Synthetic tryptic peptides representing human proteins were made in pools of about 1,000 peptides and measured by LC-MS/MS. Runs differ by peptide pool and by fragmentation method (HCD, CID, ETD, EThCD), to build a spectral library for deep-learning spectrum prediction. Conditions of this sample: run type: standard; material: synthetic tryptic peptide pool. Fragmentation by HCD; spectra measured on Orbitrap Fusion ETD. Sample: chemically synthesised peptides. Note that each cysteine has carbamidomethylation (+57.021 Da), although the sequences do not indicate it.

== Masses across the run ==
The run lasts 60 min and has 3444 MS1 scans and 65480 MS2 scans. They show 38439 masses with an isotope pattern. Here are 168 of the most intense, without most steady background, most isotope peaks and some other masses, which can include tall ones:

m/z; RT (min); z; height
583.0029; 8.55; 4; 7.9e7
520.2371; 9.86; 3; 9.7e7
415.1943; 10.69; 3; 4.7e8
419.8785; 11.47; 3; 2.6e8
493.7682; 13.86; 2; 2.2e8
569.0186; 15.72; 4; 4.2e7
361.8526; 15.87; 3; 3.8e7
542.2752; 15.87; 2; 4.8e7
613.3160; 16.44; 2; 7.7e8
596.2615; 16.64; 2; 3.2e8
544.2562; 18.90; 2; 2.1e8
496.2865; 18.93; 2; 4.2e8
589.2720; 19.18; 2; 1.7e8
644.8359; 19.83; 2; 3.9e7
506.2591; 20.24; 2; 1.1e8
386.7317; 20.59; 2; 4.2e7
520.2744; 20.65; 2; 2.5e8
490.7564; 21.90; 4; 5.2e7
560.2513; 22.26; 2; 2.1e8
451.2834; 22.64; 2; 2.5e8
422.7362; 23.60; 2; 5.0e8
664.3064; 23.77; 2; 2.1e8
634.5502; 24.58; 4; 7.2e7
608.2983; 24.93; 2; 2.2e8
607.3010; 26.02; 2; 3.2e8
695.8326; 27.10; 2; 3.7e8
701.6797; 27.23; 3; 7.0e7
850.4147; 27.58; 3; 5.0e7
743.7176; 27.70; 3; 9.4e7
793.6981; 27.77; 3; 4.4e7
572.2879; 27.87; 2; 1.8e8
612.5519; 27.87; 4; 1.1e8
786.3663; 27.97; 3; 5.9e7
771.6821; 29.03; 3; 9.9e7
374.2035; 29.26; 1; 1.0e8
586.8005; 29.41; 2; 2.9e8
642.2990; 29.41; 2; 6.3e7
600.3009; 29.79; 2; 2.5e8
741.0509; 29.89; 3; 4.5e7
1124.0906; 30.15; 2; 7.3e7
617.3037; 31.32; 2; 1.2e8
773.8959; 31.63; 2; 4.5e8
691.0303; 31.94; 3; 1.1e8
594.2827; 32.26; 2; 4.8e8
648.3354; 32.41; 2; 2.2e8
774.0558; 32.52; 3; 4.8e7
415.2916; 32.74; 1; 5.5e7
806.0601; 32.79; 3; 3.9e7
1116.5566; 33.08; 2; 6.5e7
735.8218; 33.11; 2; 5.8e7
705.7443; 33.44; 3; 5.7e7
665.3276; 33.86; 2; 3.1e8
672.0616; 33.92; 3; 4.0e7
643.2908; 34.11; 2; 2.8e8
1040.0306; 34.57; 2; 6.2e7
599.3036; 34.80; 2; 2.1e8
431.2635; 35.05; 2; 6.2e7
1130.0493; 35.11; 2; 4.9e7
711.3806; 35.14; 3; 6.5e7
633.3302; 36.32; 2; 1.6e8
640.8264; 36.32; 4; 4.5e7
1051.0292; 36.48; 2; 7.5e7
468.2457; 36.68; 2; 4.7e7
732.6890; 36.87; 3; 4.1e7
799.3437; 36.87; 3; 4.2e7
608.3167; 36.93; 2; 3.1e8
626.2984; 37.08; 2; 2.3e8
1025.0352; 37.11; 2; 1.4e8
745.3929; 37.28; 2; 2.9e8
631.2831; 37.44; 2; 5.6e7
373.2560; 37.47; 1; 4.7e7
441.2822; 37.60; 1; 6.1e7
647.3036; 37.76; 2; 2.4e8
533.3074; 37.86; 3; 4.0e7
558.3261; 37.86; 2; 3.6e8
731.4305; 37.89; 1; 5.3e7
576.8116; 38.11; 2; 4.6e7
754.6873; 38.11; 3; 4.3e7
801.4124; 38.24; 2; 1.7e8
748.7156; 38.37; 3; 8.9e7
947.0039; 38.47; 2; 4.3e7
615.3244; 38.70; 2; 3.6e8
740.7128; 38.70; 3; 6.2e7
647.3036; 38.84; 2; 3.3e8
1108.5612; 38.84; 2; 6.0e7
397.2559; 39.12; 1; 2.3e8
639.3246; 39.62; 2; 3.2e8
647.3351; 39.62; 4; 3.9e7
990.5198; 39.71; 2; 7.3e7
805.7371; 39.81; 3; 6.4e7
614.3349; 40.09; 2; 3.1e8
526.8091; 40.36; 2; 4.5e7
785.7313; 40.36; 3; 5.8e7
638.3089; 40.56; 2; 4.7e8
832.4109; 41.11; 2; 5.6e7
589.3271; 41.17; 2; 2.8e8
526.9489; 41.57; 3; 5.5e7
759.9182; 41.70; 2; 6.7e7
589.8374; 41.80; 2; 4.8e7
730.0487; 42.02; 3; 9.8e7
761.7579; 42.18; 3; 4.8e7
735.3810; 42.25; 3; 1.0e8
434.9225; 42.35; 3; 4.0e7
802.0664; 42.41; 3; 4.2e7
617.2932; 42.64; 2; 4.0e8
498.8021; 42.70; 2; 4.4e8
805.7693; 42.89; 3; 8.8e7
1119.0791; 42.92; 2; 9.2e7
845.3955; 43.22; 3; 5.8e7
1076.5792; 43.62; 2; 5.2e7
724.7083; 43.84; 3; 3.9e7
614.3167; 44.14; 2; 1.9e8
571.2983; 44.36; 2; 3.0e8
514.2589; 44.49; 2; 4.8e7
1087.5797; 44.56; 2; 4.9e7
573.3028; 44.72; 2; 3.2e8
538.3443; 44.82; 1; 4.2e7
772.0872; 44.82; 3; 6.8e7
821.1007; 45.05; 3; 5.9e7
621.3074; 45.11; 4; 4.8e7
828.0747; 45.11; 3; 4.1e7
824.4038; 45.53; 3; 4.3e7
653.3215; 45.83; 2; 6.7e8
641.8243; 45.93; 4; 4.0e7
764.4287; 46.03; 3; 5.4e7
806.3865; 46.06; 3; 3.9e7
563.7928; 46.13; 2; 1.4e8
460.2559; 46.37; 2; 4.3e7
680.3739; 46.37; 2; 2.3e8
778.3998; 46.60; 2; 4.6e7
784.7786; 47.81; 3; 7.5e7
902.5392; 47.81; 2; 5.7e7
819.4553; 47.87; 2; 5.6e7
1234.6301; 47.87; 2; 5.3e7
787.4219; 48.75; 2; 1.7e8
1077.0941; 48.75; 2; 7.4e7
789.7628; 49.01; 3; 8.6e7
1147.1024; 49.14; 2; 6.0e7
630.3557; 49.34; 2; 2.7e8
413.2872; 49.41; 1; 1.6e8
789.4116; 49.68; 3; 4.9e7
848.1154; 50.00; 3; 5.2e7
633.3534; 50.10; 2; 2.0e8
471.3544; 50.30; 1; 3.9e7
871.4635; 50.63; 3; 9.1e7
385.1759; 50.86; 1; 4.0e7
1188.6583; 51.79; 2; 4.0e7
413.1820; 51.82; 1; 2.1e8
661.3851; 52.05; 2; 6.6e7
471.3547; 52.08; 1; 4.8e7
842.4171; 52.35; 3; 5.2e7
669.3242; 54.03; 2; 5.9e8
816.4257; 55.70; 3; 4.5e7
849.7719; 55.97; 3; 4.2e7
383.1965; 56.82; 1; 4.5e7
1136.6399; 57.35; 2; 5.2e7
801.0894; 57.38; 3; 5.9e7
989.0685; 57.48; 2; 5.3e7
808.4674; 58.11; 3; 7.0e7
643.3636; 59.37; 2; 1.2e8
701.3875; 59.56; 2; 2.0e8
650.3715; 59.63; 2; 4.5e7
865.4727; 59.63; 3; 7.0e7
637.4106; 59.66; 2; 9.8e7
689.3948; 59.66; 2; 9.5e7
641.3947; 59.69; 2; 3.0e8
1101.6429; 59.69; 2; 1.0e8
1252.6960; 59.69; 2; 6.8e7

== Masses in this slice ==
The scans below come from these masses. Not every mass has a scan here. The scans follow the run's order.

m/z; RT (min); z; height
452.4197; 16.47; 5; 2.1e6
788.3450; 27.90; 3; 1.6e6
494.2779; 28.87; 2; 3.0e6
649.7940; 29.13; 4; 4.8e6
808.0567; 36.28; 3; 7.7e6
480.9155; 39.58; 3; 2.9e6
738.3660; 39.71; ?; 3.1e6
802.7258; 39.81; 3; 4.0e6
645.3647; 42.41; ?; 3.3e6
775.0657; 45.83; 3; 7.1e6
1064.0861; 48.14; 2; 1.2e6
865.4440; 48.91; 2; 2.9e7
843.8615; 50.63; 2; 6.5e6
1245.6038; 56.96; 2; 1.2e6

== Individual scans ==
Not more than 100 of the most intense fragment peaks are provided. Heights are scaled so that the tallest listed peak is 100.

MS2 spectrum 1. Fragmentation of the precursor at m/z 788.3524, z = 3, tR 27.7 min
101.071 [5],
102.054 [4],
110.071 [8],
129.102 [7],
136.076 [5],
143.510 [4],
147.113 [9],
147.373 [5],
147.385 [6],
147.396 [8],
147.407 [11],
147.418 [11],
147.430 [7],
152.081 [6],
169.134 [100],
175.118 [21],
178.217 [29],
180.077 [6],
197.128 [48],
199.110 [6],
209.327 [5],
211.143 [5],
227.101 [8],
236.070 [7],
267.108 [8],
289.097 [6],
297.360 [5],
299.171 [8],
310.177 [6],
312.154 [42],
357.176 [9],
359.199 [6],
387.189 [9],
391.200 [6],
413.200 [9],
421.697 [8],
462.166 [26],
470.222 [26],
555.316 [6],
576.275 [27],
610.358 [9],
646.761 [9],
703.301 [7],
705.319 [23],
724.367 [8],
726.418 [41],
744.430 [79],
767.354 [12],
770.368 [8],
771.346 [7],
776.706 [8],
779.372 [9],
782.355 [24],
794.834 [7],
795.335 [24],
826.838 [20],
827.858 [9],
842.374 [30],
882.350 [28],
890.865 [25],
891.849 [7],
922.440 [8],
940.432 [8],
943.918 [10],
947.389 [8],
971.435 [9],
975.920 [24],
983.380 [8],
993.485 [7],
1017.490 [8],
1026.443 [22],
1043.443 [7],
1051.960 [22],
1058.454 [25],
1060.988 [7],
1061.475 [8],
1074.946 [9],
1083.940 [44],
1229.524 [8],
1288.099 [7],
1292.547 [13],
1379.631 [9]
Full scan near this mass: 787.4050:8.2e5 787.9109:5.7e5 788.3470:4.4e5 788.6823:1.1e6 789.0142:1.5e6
First choice: PVDTGIQCSISM(+15.99)SEHEANSER
Match probability: 0.90
Labelled peaks:
Q immonium	101.07
E immonium	102.05
H immonium	110.07
a2	169.13
y1	175.12
b2	197.13
internal EH	267.11
internal QC	289.10
internal GIQ	299.17
b3	312.15
internal DTGI	387.19
y3	391.20
b4	413.20
y7^2	421.70
b5	470.22
y5	576.28
y11^2	646.76
y12^2	703.30
y6	705.32
precursor-H2O^3	782.36
y14-CH4SO^2	794.83
y14^2	826.84
y7	842.37
y15-NH3^2	882.35
y15^2	890.87
b9-H2O	940.43
y17-CH4SO^2	943.92
y16^2	947.39
y8	971.44
y17^2	975.92
y18^2	1026.44
y19-CH4SO^2	1051.96
y9	1058.45
y19-H2O^2	1074.95
y19^2	1083.94
y11	1292.55

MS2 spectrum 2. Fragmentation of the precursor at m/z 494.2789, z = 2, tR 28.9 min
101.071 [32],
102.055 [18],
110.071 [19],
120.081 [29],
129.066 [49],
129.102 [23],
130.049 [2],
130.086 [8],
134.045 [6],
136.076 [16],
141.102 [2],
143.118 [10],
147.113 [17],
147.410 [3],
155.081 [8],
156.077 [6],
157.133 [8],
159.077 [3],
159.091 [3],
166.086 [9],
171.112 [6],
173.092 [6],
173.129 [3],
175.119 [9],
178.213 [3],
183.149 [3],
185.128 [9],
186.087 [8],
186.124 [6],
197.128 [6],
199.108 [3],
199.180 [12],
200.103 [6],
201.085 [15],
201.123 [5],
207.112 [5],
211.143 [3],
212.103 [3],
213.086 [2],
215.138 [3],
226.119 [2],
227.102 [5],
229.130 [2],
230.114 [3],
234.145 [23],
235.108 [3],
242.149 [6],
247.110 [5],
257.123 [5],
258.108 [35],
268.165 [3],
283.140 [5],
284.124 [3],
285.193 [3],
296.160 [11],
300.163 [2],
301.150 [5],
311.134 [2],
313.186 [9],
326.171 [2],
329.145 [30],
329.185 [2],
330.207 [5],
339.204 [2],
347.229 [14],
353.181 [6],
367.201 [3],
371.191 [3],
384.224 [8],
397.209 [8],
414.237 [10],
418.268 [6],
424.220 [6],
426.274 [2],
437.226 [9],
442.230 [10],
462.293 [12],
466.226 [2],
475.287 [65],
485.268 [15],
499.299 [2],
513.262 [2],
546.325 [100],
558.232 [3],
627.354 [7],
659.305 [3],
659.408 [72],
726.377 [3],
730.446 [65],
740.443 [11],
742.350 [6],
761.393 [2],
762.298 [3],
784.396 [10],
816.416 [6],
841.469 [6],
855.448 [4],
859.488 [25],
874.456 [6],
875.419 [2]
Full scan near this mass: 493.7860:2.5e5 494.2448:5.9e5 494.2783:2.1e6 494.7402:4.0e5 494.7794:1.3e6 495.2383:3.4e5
First choice: GAEALAGALSK
Match probability: 0.99
Labelled peaks:
a2	101.07
E immonium	102.06
b2	129.07
y1-H2O	129.10
y1-NH3	130.09
y1	147.11
internal AL-CO	157.13
internal AE-CO	173.09
internal LS-CO	173.13
internal AL	185.13
internal AGA	200.10
internal AE	201.09
internal LS	201.12
a3	230.11
y2	234.15
internal LAG	242.15
b3	258.11
a4	301.15
b4-H2O	311.13
internal ALAG	313.19
b4	329.15
internal GALS	329.19
y7^2	330.21
y3	347.23
a5	414.24
y4	418.27
b5-H2O	424.22
b5	442.23
y5	475.29
precursor-H2O^2	485.27
b6	513.26
y6	546.33
y7	659.41
y8	730.45
y9	859.49

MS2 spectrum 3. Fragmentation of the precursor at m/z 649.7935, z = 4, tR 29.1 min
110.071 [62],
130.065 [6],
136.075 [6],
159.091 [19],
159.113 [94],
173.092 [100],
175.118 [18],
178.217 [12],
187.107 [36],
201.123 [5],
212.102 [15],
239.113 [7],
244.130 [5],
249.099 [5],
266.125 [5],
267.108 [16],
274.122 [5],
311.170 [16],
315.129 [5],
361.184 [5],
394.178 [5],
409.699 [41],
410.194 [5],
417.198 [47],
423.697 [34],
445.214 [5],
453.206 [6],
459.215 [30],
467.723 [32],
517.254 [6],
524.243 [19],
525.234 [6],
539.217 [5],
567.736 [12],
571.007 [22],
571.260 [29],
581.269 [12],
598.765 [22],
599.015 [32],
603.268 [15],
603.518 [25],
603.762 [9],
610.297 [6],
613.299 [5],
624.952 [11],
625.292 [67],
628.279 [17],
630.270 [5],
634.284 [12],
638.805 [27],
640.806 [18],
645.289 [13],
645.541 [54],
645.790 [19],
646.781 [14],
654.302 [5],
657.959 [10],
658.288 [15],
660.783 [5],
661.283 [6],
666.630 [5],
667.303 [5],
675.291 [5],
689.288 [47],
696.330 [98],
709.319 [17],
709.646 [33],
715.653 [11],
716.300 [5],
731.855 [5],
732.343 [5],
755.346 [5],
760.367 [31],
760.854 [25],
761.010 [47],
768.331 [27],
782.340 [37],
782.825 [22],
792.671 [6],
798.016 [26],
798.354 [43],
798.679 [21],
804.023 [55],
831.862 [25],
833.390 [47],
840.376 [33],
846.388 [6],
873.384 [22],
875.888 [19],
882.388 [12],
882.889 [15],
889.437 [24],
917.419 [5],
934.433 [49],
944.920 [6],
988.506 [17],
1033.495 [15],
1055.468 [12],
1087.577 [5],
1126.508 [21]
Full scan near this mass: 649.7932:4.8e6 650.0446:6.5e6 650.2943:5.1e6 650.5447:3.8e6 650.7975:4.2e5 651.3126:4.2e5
First choice: SVEHQQHACGWGWVTHATYGER
Match probability: 0.99
Labelled peaks:
H immonium	110.07
Y immonium	136.08
W immonium	159.09
a2	159.11
internal AT	173.09
y1	175.12
b2	187.11
internal VT	201.12
internal TH	239.11
internal EH-H2O	249.10
internal HQ	266.13
internal EH	267.11
y3	361.18
internal HQQ	394.18
y7^2	417.20
b7^2	423.70
b4	453.21
b8^2	459.22
y8^2	467.72
y9^2	517.25
y4	524.24
b9^2	539.22
b10^2	567.74
y19^4	571.01
y19^4 iso1	571.26
b5	581.27
y20^4	603.27
y20^4 iso1	603.52
y20^4 iso2	603.76
y10^2	610.30
y5	625.29
b16^3	634.28
y11^2	638.81
precursor-H2O^4	645.29
precursor-NH3^4	645.54
precursor-NH3^4 iso1	645.79
b17^3	657.96
b17^3 iso1	658.29
b11^2	660.78
b11^2 iso1	661.28
b12^2	689.29
y6	696.33
b6	709.32
y12^2	731.86
y13^2	760.37
y19^3	761.01
b13^2	782.34
y20^3	804.02
b14^2	831.86
y7	833.39
y14^2	840.38
b7	846.39
b15-H2O^2	873.38
y15^2	875.89
b15^2	882.39
b15^2 iso1	882.89
a8	889.44
b8	917.42
y8	934.43
y9	1033.50

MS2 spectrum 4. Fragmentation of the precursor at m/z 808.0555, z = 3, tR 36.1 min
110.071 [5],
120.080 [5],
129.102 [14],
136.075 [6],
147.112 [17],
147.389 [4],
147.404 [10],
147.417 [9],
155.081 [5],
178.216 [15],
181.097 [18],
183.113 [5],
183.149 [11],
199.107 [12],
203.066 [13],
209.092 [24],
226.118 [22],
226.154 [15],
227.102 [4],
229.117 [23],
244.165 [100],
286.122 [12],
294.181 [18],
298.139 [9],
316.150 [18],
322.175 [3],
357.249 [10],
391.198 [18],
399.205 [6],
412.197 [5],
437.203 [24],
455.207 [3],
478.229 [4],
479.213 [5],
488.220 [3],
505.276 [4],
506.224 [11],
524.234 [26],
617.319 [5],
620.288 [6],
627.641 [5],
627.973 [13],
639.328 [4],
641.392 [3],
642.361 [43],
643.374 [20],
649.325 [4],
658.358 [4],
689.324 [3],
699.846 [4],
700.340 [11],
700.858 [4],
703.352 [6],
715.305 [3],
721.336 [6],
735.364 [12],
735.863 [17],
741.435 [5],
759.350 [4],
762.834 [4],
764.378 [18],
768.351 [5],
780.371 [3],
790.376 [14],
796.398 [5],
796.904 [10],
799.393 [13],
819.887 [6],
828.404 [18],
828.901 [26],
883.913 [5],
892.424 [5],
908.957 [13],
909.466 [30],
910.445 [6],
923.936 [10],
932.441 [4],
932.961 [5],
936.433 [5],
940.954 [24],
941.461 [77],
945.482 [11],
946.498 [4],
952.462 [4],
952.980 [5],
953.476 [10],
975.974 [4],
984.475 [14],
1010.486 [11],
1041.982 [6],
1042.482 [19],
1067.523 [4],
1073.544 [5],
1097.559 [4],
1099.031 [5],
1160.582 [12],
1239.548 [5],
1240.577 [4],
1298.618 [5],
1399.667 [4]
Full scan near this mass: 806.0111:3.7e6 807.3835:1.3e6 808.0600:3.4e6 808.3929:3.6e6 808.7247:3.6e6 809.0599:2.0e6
First choice: EPLDSPQWATHSQGM(+15.99)VPGMLPK
Match probability: 0.99
Labelled peaks:
H immonium	110.07
y1-H2O	129.10
y1	147.11
a2	199.11
b2-H2O	209.09
y2-H2O	226.15
b2	227.10
y2	244.17
internal PGM	286.12
internal LDS-H2O	298.14
internal LDS	316.15
b3-H2O	322.18
y3	357.25
internal PGML	399.21
internal PQW	412.20
b4-H2O	437.20
b4	455.21
b5-H2O	524.23
y12-CH4SO^2	617.32
y6	642.36
y6 iso1	643.37
y12^2	649.33
y13^2	699.85
internal PQWATH	721.34
y14^2	735.36
y14^2 iso1	735.86
y7	741.44
y15-CH4SO^2	796.40
y15-NH3^2	819.89
y15^2	828.40
y15^2 iso1	828.90
y16-NH3^2	883.91
y16^2	892.42
y17-CH4SO^2	908.96
y17-NH3^2	932.44
y17^2	940.95
y9	945.48
y9 iso1	946.50
y18-NH3^2	975.97
y18^2	984.48
y19^2	1041.98
y10	1073.54
y11	1160.58

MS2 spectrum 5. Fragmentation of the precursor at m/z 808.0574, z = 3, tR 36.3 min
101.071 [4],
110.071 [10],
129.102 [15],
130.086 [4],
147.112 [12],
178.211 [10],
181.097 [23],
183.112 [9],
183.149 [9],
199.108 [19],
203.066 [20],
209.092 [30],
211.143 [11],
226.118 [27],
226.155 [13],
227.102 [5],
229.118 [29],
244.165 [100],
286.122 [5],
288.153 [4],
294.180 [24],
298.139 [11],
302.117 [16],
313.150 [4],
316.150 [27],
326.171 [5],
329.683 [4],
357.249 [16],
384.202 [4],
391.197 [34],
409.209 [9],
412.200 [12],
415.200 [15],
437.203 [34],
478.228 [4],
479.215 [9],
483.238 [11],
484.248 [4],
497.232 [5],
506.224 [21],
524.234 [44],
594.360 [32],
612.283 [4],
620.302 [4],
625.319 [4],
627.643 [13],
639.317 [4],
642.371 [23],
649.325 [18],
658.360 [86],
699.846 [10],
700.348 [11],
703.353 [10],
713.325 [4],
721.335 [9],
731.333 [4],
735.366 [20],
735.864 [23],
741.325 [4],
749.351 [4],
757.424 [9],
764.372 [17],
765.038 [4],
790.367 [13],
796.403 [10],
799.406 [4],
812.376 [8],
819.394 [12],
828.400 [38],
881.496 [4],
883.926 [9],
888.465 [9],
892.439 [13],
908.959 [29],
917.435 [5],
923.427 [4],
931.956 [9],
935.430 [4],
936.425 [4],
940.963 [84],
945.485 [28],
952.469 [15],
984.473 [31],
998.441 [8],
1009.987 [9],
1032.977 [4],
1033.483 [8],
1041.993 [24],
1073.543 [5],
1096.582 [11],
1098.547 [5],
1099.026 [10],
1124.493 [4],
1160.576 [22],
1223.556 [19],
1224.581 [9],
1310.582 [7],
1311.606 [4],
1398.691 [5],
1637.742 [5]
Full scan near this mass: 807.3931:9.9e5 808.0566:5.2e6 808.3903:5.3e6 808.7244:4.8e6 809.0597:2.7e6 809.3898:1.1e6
The same precursor as scan 4 and at about the same time. A modification may sit on another residue here, which would move the fragments between the two sites. Recurring here: that scan's y12^2, y13^2, y14^2, y15^2, y16^2, y17^2, y18^2 and y19^2.
First choice: EPLDSPQWATHSQGMVPGM(+15.99)LPK
Match probability: 0.98
Labelled peaks:
Q immonium	101.07
H immonium	110.07
y1-H2O	129.10
y1-NH3	130.09
y1	147.11
internal PL-CO	183.15
a2	199.11
internal DS	203.07
b2-H2O	209.09
internal PL	211.14
internal PQ	226.12
y2-H2O	226.16
b2	227.10
internal LD	229.12
y2	244.17
internal LDS-H2O	298.14
internal PGM(+15.99)	302.12
internal SPQ	313.15
internal LDS	316.15
internal PLD	326.17
y6^2	329.68
y3	357.25
internal PQW	412.20
internal PGM(+15.99)L	415.20
b4-H2O	437.20
internal PQWA	483.24
internal PQWA iso1	484.25
b5-H2O	524.23
y6-CH4SO	594.36
y12^2	649.33
y6	658.36
y13^2	699.85
y13^2 iso1	700.35
internal PQWATH	721.34
y14^2	735.37
y14^2 iso1	735.86
b7-H2O	749.35
y7	757.42
y21^3	765.04
y15-CH4SO^2	796.40
y15-H2O^2	819.39
y15^2	828.40
y9-CH4SO	881.50
y16-NH3^2	883.93
y8	888.47
y16^2	892.44
y17-CH4SO^2	908.96
y17-H2O^2	931.96
b8-H2O	935.43
b8-NH3	936.43
y17^2	940.96
y9	945.49
y18-CH4SO^2	952.47
y18^2	984.47
y19-CH4SO^2	1009.99
y19-H2O^2	1032.98
y19-H2O^2 iso1	1033.48
y19^2	1041.99
y10	1073.54
y11-CH4SO	1096.58
y20^2	1098.55
y11	1160.58
y13	1398.69

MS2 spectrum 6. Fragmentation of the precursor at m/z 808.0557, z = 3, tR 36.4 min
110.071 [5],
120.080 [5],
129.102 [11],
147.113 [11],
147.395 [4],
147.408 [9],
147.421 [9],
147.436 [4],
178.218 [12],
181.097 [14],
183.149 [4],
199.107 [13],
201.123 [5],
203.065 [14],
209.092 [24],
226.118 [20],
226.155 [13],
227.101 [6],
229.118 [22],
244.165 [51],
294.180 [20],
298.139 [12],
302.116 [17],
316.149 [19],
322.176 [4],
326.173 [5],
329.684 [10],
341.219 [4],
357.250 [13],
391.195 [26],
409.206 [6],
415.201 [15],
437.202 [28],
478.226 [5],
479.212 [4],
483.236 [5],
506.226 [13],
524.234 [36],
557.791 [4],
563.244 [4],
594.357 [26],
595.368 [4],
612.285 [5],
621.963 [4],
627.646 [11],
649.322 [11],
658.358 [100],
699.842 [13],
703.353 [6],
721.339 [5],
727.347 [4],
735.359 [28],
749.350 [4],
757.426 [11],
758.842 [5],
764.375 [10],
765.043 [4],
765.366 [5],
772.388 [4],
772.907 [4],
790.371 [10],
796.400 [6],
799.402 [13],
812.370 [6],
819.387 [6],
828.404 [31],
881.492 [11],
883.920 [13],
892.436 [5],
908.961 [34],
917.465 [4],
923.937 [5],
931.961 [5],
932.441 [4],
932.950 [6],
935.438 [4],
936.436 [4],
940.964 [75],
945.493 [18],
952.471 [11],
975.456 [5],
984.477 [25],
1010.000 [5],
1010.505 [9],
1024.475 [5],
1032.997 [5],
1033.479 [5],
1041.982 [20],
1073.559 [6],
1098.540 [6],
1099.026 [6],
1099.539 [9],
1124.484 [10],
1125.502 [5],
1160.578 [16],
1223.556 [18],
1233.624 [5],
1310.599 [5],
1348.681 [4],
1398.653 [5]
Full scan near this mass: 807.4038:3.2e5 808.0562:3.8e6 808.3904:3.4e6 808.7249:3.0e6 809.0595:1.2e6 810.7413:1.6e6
The same precursor as scan 4 and at about the same time. A modification may sit on another residue here, which would move the fragments between the two sites. Shared peaks include that scan's y12^2, y13^2, y14^2, y15^2, y16^2, y17^2, y18^2 and y19^2.
First choice: EPLDSPQWATHSQGMVPGM(+15.99)LPK
Match probability: 0.98
Labelled peaks:
H immonium	110.07
y1-H2O	129.10
y1	147.11
a2	199.11
internal LD-CO	201.12
internal DS	203.07
b2-H2O	209.09
internal PQ	226.12
y2-H2O	226.16
b2	227.10
internal LD	229.12
y2	244.17
internal LDS-H2O	298.14
internal PGM(+15.99)	302.12
internal LDS	316.15
b3-H2O	322.18
internal PLD	326.17
y6^2	329.68
y3	357.25
internal PGM(+15.99)L	415.20
b4-H2O	437.20
internal PQWA	483.24
b5-H2O	524.23
y6-CH4SO	594.36
y6-CH4SO iso1	595.37
y12^2	649.32
y6	658.36
y13^2	699.84
internal PQWATH	721.34
y14^2	735.36
b7-H2O	749.35
y7	757.43
b14-H2O^2	758.84
y21^3	765.04
y21^3 iso1	765.37
y15-CH4SO^2	796.40
y15-H2O^2	819.39
y15^2	828.40
y9-CH4SO	881.49
y16-NH3^2	883.92
y16^2	892.44
y17-CH4SO^2	908.96
y17-H2O^2	931.96
y17-NH3^2	932.44
y17-NH3^2 iso1	932.95
b8-H2O	935.44
b8-H2O iso1	936.44
y17^2	940.96
y9	945.49
y18-CH4SO^2	952.47
y18-H2O^2	975.46
y18^2	984.48
y19-CH4SO^2	1010.00
y19-CH4SO^2 iso1	1010.51
b9	1024.48
y19-H2O^2	1033.00
b19^2	1033.48
y19^2	1041.98
y10	1073.56
y20^2	1098.54
y20^2 iso1	1099.03
y20^2 iso2	1099.54
b10	1125.50
y11	1160.58
y12-CH4SO	1233.62

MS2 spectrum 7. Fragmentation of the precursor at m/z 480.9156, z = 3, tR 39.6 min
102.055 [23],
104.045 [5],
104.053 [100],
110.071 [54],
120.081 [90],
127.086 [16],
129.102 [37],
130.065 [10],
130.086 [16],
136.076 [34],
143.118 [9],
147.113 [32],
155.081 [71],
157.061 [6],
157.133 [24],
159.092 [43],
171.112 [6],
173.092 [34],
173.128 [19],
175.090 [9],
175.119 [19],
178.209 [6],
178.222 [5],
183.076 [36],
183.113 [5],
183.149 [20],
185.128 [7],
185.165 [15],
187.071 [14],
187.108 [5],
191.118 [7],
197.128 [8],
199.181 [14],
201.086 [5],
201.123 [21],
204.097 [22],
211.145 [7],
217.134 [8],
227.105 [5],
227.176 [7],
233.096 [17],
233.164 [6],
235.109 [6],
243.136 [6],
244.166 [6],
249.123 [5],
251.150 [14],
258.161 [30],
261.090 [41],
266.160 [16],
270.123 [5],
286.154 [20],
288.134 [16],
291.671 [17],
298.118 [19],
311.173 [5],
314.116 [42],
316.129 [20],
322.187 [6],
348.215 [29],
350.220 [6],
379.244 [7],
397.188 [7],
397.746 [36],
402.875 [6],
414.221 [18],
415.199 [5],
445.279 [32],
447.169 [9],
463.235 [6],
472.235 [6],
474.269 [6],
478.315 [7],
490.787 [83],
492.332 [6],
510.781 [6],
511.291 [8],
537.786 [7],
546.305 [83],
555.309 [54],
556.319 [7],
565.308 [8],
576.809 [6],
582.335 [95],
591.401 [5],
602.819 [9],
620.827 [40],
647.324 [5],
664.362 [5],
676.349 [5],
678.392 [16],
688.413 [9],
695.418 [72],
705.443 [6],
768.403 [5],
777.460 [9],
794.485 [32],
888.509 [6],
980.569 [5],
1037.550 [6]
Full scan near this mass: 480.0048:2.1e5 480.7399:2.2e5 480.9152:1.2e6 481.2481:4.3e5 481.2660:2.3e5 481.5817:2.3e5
First choice: EAMEWVIHKLNA
Match probability: 0.99
Labelled peaks:
a1	102.06
M immonium	104.05
H immonium	110.07
W immonium	159.09
a2	173.09
b2-H2O	183.08
y2-NH3	187.07
b2	201.09
y2	204.10
internal ME-CO	233.10
internal IH	251.15
internal WV-CO	258.16
internal ME	261.09
internal HK	266.16
internal WV	286.15
internal EW-CO	288.13
y5^2	291.67
internal EW-H2O	298.12
b3-H2O	314.12
internal EW	316.13
y6^2	348.22
internal VIH	350.22
internal IHK	379.24
internal EWV-H2O	397.19
y7^2	397.75
y10^3	414.22
internal EWV	415.20
y4	445.28
internal MEW	447.17
internal VIHK	478.32
y8^2	490.79
internal IHKL	492.33
y9-H2O^2	546.31
y9^2	555.31
y5-NH3	565.31
y5	582.34
y10^2	620.83
b11^2	676.35
y6-NH3	678.39
y6	695.42
y7-NH3	777.46
y7	794.49
y8	980.57

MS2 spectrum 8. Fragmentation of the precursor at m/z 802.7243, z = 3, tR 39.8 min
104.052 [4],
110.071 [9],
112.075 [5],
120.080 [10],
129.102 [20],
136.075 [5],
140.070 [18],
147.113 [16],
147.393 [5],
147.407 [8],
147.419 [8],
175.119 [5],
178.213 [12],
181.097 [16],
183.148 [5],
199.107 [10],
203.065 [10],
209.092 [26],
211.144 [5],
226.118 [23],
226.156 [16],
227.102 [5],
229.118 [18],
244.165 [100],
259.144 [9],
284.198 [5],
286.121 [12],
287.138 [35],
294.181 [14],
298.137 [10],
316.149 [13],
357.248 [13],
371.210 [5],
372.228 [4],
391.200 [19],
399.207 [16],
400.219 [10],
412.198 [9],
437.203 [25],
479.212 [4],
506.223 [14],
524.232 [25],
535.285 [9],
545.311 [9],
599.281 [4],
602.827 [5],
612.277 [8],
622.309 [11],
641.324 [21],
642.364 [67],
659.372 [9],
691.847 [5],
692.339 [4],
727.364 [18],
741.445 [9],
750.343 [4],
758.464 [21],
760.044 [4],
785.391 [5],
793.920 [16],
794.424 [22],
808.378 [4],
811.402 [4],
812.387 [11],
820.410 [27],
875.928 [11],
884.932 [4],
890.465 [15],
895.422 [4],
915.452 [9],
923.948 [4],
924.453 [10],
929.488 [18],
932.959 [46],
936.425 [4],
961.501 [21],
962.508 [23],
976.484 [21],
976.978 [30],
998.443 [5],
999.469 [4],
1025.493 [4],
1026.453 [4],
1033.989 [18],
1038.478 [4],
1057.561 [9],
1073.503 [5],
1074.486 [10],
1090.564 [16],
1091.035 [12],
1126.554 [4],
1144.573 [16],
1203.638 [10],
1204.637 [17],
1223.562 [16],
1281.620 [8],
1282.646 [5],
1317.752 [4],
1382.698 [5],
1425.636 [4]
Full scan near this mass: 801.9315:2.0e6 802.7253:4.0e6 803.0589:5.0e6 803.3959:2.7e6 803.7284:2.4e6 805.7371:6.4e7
Against scan 4, the neutral mass is about 15.99 Da lighter. Recurring here: that scan's b2, y1, y2, y3, y6 and y7. Moved by the same mass, divided by the ion's charge: scan 4's y9 to 929.49, y10 to 1057.56, y11 to 1144.57, y12^2 to 641.32, y13^2 to 691.85.
First choice: EPLDSPQWATHSQGMVPGMLPK
Match probability: 0.99
Labelled peaks:
M immonium	104.05
H immonium	110.07
y1-H2O	129.10
y1	147.11
internal PL-CO	183.15
a2	199.11
internal DS	203.07
b2-H2O	209.09
internal PL	211.14
internal PQ	226.12
y2-H2O	226.16
b2	227.10
internal LD	229.12
y2	244.17
internal PGM	286.12
internal LDS-H2O	298.14
internal LDS	316.15
y3	357.25
y7^2	371.21
internal PGML	399.21
internal PQW	412.20
b4-H2O	437.20
b5-H2O	524.23
y5	545.31
y12^2	641.32
y6	642.36
y13^2	691.85
y13^2 iso1	692.34
y14^2	727.36
y7	741.45
b7-NH3	750.34
y15-H2O^2	811.40
y15^2	820.41
y16-NH3^2	875.93
y17-H2O^2	923.95
y17-NH3^2	924.45
y9	929.49
y17^2	932.96
b8-NH3	936.43
y18^2	976.48
y18^2 iso1	976.98
y19^2	1033.99
y10	1057.56
b20-NH3^2	1073.50
y11-H2O	1126.55
y11	1144.57
y12	1281.62
y13	1382.70

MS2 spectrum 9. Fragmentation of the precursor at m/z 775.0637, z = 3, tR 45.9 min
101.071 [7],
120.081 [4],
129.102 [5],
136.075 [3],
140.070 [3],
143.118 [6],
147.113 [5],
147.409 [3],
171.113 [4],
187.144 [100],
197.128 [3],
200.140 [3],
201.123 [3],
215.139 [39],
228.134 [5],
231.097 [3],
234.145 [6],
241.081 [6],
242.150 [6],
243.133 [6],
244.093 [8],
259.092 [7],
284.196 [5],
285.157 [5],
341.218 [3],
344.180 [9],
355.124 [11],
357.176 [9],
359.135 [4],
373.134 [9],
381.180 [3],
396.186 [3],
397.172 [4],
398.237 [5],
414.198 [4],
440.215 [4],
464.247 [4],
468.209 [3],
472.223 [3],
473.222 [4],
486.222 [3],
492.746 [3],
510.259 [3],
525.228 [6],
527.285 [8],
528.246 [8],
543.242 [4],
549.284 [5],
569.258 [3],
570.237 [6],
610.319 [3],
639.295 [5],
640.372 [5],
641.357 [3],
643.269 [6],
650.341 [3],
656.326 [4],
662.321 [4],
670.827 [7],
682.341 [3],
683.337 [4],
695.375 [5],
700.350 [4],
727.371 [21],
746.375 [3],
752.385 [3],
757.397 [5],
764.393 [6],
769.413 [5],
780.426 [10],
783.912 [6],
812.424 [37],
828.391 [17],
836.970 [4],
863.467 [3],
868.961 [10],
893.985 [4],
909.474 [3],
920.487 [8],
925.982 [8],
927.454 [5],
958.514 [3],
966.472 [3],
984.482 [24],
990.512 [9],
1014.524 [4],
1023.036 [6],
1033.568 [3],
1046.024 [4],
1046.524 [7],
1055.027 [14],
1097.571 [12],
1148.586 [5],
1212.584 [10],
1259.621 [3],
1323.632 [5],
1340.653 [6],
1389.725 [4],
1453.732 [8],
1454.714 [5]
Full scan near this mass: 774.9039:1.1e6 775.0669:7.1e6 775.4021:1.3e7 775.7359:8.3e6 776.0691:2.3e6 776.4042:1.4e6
First choice: LEENLGITIQDIGVGKDFM(+15.99)SK
Match probability: 0.98
Labelled peaks:
Q immonium	101.07
F immonium	120.08
y1-H2O	129.10
y1	147.11
a2	215.14
y2	234.15
b2	243.13
internal LGI	284.20
internal NLG	285.16
a3	344.18
internal EEN-H2O	355.12
internal ENL	357.18
internal EEN	373.13
y3	381.18
internal NLGI	398.24
internal ENLG	414.20
y4-CH4SO	464.25
b4-H2O	468.21
b4	486.22
y9^2	492.75
y4	528.25
y10^2	549.28
b6-NH3	639.30
y5	643.27
b6	656.33
y12-NH3^2	662.32
y12^2	670.83
y13-CH4SO^2	695.38
y13^2	727.37
b7-NH3	752.39
y7-CH4SO	764.39
b7	769.41
y7	828.39
y8-CH4SO	863.47
y9-CH4SO	920.49
y8	927.45
y9-H2O	966.47
y9	984.48
y10-CH4SO	1033.57
y10	1097.57
y11-CH4SO	1148.59
y11	1212.58
y12-NH3	1323.63
y12	1340.65
y13-CH4SO	1389.73
y13	1453.73
y13 iso1	1454.71

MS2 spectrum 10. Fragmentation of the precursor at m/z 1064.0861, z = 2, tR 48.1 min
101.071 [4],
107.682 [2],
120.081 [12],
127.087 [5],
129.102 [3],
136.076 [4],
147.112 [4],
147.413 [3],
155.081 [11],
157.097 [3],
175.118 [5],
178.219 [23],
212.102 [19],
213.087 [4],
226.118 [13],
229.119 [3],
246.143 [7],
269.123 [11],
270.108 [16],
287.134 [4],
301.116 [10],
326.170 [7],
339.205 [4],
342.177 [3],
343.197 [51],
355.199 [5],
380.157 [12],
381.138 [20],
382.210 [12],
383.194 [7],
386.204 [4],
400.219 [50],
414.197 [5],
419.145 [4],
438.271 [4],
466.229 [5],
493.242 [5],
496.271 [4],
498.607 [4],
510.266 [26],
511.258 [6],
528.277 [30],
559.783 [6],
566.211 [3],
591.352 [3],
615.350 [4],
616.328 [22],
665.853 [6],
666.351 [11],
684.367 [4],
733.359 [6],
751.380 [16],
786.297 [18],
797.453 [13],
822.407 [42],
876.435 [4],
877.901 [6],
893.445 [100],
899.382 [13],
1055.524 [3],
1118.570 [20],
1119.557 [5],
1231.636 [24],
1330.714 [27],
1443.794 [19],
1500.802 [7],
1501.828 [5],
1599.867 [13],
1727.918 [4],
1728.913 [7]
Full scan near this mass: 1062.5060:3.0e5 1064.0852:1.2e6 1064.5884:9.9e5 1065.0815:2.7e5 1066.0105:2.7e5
First choice: DGQIISHAAPQLVLGVQGPNL
Match probability: 0.99
Labelled peaks:
Q immonium	101.07
internal GP-CO	127.09
internal GV-CO	129.10
internal GP	155.08
internal GV	157.10
internal PN	212.10
internal PQ	226.12
y2-NH3	229.12
y2	246.14
internal GPN	269.12
b3	301.12
y3-NH3	326.17
internal PQL	339.21
internal GVQG	342.18
y3	343.20
y4-H2O	382.21
y4-NH3	383.19
a4	386.20
y4	400.22
b4	414.20
internal PQLV	438.27
b5-NH3	510.27
y5-NH3	511.26
y5	528.28
b11^2	559.78
b12^2	616.33
b13^2	665.85
y7	684.37
b7-H2O	733.36
b7	751.38
y8	797.45
b8	822.41
b9-NH3	876.44
b9	893.45
b11	1118.57
b11 iso1	1119.56
b12	1231.64
b13	1330.71
b14	1443.79
b15	1500.80
b15 iso1	1501.83
b16	1599.87
b17	1727.92
b17 iso1	1728.91

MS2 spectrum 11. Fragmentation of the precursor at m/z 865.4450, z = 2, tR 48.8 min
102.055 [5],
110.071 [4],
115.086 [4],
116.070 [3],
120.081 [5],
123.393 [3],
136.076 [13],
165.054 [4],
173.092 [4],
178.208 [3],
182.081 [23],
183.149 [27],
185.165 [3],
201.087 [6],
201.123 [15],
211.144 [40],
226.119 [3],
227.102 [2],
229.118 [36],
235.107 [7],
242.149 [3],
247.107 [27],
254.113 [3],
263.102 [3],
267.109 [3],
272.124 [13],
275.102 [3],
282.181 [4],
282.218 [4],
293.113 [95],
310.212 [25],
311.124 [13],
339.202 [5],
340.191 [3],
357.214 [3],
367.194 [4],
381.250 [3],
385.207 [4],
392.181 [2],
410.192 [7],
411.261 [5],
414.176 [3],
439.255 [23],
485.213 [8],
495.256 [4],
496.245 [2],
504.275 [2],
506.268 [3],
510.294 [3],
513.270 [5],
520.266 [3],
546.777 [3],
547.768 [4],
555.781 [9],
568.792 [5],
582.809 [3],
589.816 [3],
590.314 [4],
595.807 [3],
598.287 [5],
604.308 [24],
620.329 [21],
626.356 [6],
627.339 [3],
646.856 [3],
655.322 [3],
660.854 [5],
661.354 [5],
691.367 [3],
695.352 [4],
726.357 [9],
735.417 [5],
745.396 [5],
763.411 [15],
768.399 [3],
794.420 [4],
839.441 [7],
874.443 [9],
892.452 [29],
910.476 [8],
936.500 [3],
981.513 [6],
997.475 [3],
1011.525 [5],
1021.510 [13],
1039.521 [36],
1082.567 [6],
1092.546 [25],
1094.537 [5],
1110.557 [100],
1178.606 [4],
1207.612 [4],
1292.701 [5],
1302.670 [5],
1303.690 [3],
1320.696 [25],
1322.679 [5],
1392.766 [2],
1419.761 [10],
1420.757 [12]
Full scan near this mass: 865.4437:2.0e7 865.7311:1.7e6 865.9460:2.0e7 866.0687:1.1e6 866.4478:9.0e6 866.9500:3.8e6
First choice: EAAIQLHEFAPLVEY
Match probability: 0.99
Labelled peaks:
a1	102.06
H immonium	110.07
F immonium	120.08
Y immonium	136.08
a2	173.09
y1	182.08
internal PL-CO	183.15
b2	201.09
internal VE-CO	201.12
internal PL	211.14
internal VE	229.12
internal IQ	242.15
b3-H2O	254.11
internal HE	267.11
b3	272.12
internal APL	282.18
y2-H2O	293.11
internal PLV	310.21
y2	311.12
a4	357.21
b4-H2O	367.19
internal APLV	381.25
b4	385.21
y3-H2O	392.18
y3	410.19
internal HEF	414.18
internal PLVE	439.26
internal HEFA	485.21
b5-H2O	495.26
b5-NH3	496.25
b5	513.27
b9^2	520.27
b10-H2O^2	546.78
b10^2	555.78
b11^2	604.31
y5	620.33
b6	626.36
b12^2	660.85
b12^2 iso1	661.35
y6	691.37
a7	735.42
b7-H2O	745.40
b7	763.41
b8-H2O	874.44
b8	892.45
a9	1011.53
b9-H2O	1021.51
b9	1039.52
a10	1082.57
b10-H2O	1092.55
b10	1110.56
b11	1207.61
a12	1292.70
b12	1320.70
b13	1419.76
b13 iso1	1420.76

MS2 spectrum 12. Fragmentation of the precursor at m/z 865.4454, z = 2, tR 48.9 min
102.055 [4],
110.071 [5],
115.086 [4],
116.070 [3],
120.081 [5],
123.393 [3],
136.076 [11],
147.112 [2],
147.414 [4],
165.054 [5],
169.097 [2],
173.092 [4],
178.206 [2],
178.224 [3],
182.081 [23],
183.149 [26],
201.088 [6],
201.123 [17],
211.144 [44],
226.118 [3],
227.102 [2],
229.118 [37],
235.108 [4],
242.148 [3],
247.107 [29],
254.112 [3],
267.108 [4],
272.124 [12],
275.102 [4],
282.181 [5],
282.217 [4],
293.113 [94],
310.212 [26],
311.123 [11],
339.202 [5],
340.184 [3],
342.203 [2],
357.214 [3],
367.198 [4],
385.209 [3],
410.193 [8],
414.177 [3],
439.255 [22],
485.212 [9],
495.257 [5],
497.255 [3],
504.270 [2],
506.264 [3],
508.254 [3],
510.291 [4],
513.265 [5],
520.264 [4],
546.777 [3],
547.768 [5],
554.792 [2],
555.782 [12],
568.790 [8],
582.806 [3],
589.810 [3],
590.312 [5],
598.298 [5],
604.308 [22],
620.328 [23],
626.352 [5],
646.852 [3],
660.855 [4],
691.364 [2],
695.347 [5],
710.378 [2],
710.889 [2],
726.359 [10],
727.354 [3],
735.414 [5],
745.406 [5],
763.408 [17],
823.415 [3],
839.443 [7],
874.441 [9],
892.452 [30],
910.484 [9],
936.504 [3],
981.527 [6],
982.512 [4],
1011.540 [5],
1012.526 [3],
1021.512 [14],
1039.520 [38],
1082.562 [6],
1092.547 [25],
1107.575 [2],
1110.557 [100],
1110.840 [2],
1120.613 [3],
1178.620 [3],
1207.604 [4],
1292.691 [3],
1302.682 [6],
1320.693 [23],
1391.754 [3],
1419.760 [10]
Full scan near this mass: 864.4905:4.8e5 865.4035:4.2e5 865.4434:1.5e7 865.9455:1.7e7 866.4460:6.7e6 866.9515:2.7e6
Same precursor as scan 11 and at about the same time. The peaks in common include scan 11's b12, b12^2, b13, y1, y2, y3, y5 and y6.
First choice: EAAIQLHEFAPLVEY
Match probability: 0.99
Labelled peaks:
a1	102.06
H immonium	110.07
F immonium	120.08
Y immonium	136.08
internal AP	169.10
a2	173.09
y1	182.08
internal PL-CO	183.15
b2	201.09
internal VE-CO	201.12
internal PL	211.14
internal VE	229.12
internal IQ	242.15
b3-H2O	254.11
internal HE	267.11
b3	272.12
internal APL	282.18
y2-H2O	293.11
internal PLV	310.21
y2	311.12
internal LVE	342.20
a4	357.21
b4-H2O	367.20
b4	385.21
y3	410.19
internal HEF	414.18
internal PLVE	439.26
internal HEFA	485.21
b5-H2O	495.26
internal QLHE	508.25
b5	513.27
b9^2	520.26
b10-H2O^2	546.78
b10^2	555.78
b11^2	604.31
y5	620.33
b6	626.35
b12^2	660.86
y6	691.36
b13^2	710.38
b13^2 iso1	710.89
a7	735.41
b7-H2O	745.41
b7	763.41
b8-H2O	874.44
b8	892.45
b9-H2O	1021.51
b9	1039.52
a10	1082.56
b10-H2O	1092.55
b10	1110.56
b11	1207.60
a12	1292.69
b12-H2O	1302.68
b12	1320.69
a13	1391.75
b13	1419.76

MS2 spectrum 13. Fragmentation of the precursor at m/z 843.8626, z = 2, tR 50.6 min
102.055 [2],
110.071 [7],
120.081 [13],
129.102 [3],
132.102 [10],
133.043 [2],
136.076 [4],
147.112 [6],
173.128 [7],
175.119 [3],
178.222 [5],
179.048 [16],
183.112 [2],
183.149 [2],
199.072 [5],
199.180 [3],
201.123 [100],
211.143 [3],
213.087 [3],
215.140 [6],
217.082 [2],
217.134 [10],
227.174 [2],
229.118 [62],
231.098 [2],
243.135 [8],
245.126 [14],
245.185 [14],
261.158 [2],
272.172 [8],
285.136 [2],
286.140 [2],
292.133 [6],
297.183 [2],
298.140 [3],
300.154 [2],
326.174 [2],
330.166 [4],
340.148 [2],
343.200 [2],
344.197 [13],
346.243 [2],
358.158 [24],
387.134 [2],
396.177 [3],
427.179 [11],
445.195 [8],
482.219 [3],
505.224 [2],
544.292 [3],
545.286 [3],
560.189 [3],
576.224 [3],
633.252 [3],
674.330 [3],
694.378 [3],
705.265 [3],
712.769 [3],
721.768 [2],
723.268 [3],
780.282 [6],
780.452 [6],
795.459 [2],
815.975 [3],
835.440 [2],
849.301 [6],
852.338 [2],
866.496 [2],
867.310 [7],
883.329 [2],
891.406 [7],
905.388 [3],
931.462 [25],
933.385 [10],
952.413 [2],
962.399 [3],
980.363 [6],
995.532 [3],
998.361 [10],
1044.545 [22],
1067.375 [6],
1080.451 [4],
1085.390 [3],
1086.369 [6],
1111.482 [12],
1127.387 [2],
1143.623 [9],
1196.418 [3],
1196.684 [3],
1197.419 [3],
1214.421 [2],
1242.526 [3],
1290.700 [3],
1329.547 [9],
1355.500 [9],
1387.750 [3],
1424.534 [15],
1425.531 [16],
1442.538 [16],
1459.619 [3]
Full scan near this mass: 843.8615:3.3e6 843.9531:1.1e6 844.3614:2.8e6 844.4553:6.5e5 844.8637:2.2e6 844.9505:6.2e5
First choice: DLESMGYHFCDSLL
Match probability: 0.99
Labelled peaks:
E immonium	102.06
H immonium	110.07
F immonium	120.08
y1	132.10
C(cam) immonium	133.04
Y immonium	136.08
internal ES-H2O	199.07
a2	201.12
internal LE-CO	215.14
internal ES	217.08
y2-H2O	227.17
b2	229.12
internal LE	243.14
y2	245.19
internal HF	285.14
a3	330.17
b3-H2O	340.15
b3	358.16
b4-H2O	427.18
b4	445.20
internal GYHF	505.22
internal HFCD	560.19
b5	576.22
b6	633.25
b12-H2O^2	712.77
b12^2	721.77
y7	891.41
a8	905.39
b8	933.39
b9	1080.45
y9	1111.48
y10	1242.53
y11	1329.55
b11	1355.50
b12-H2O	1424.53
b12-H2O iso1	1425.53
b12	1442.54

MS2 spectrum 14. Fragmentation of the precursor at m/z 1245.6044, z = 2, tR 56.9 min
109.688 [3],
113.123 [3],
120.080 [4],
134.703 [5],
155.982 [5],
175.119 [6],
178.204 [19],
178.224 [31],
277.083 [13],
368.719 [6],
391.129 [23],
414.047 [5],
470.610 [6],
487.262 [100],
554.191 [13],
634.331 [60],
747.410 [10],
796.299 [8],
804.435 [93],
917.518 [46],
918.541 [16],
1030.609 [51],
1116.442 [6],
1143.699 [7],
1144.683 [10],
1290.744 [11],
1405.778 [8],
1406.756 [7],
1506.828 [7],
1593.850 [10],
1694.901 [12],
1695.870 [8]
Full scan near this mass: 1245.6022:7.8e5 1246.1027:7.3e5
First choice: M(+15.99)ENYNQTSTDFILLGLFPQSR
Match probability: 0.99
Labelled peaks:
F immonium	120.08
y1	175.12
b2	277.08
b3	391.13
y4	487.26
b4	554.19
y5	634.33
y6	747.41
b6	796.30
y7	804.44
y8	917.52
y9	1030.61
y10	1143.70
y11	1290.74
y12	1405.78
y13	1506.83
y14	1593.85
y15	1694.90

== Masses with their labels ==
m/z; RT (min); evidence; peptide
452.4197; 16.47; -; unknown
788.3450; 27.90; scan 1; PVDTGIQCSISM(+15.99)SEHEANSER
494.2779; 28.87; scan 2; GAEALAGALSK
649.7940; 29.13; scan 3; SVEHQQHACGWGWVTHATYGER
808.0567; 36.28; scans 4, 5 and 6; EPLDSPQWATHSQGM(+15.99)VPGMLPK
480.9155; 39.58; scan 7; EAMEWVIHKLNA
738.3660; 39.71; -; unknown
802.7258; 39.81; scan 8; EPLDSPQWATHSQGMVPGMLPK
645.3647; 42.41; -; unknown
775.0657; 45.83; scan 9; LEENLGITIQDIGVGKDFM(+15.99)SK
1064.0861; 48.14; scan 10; DGQIISHAAPQLVLGVQGPNL
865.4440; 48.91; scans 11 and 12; EAAIQLHEFAPLVEY
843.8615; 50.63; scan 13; DLESMGYHFCDSLL
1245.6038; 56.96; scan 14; M(+15.99)ENYNQTSTDFILLGLFPQSR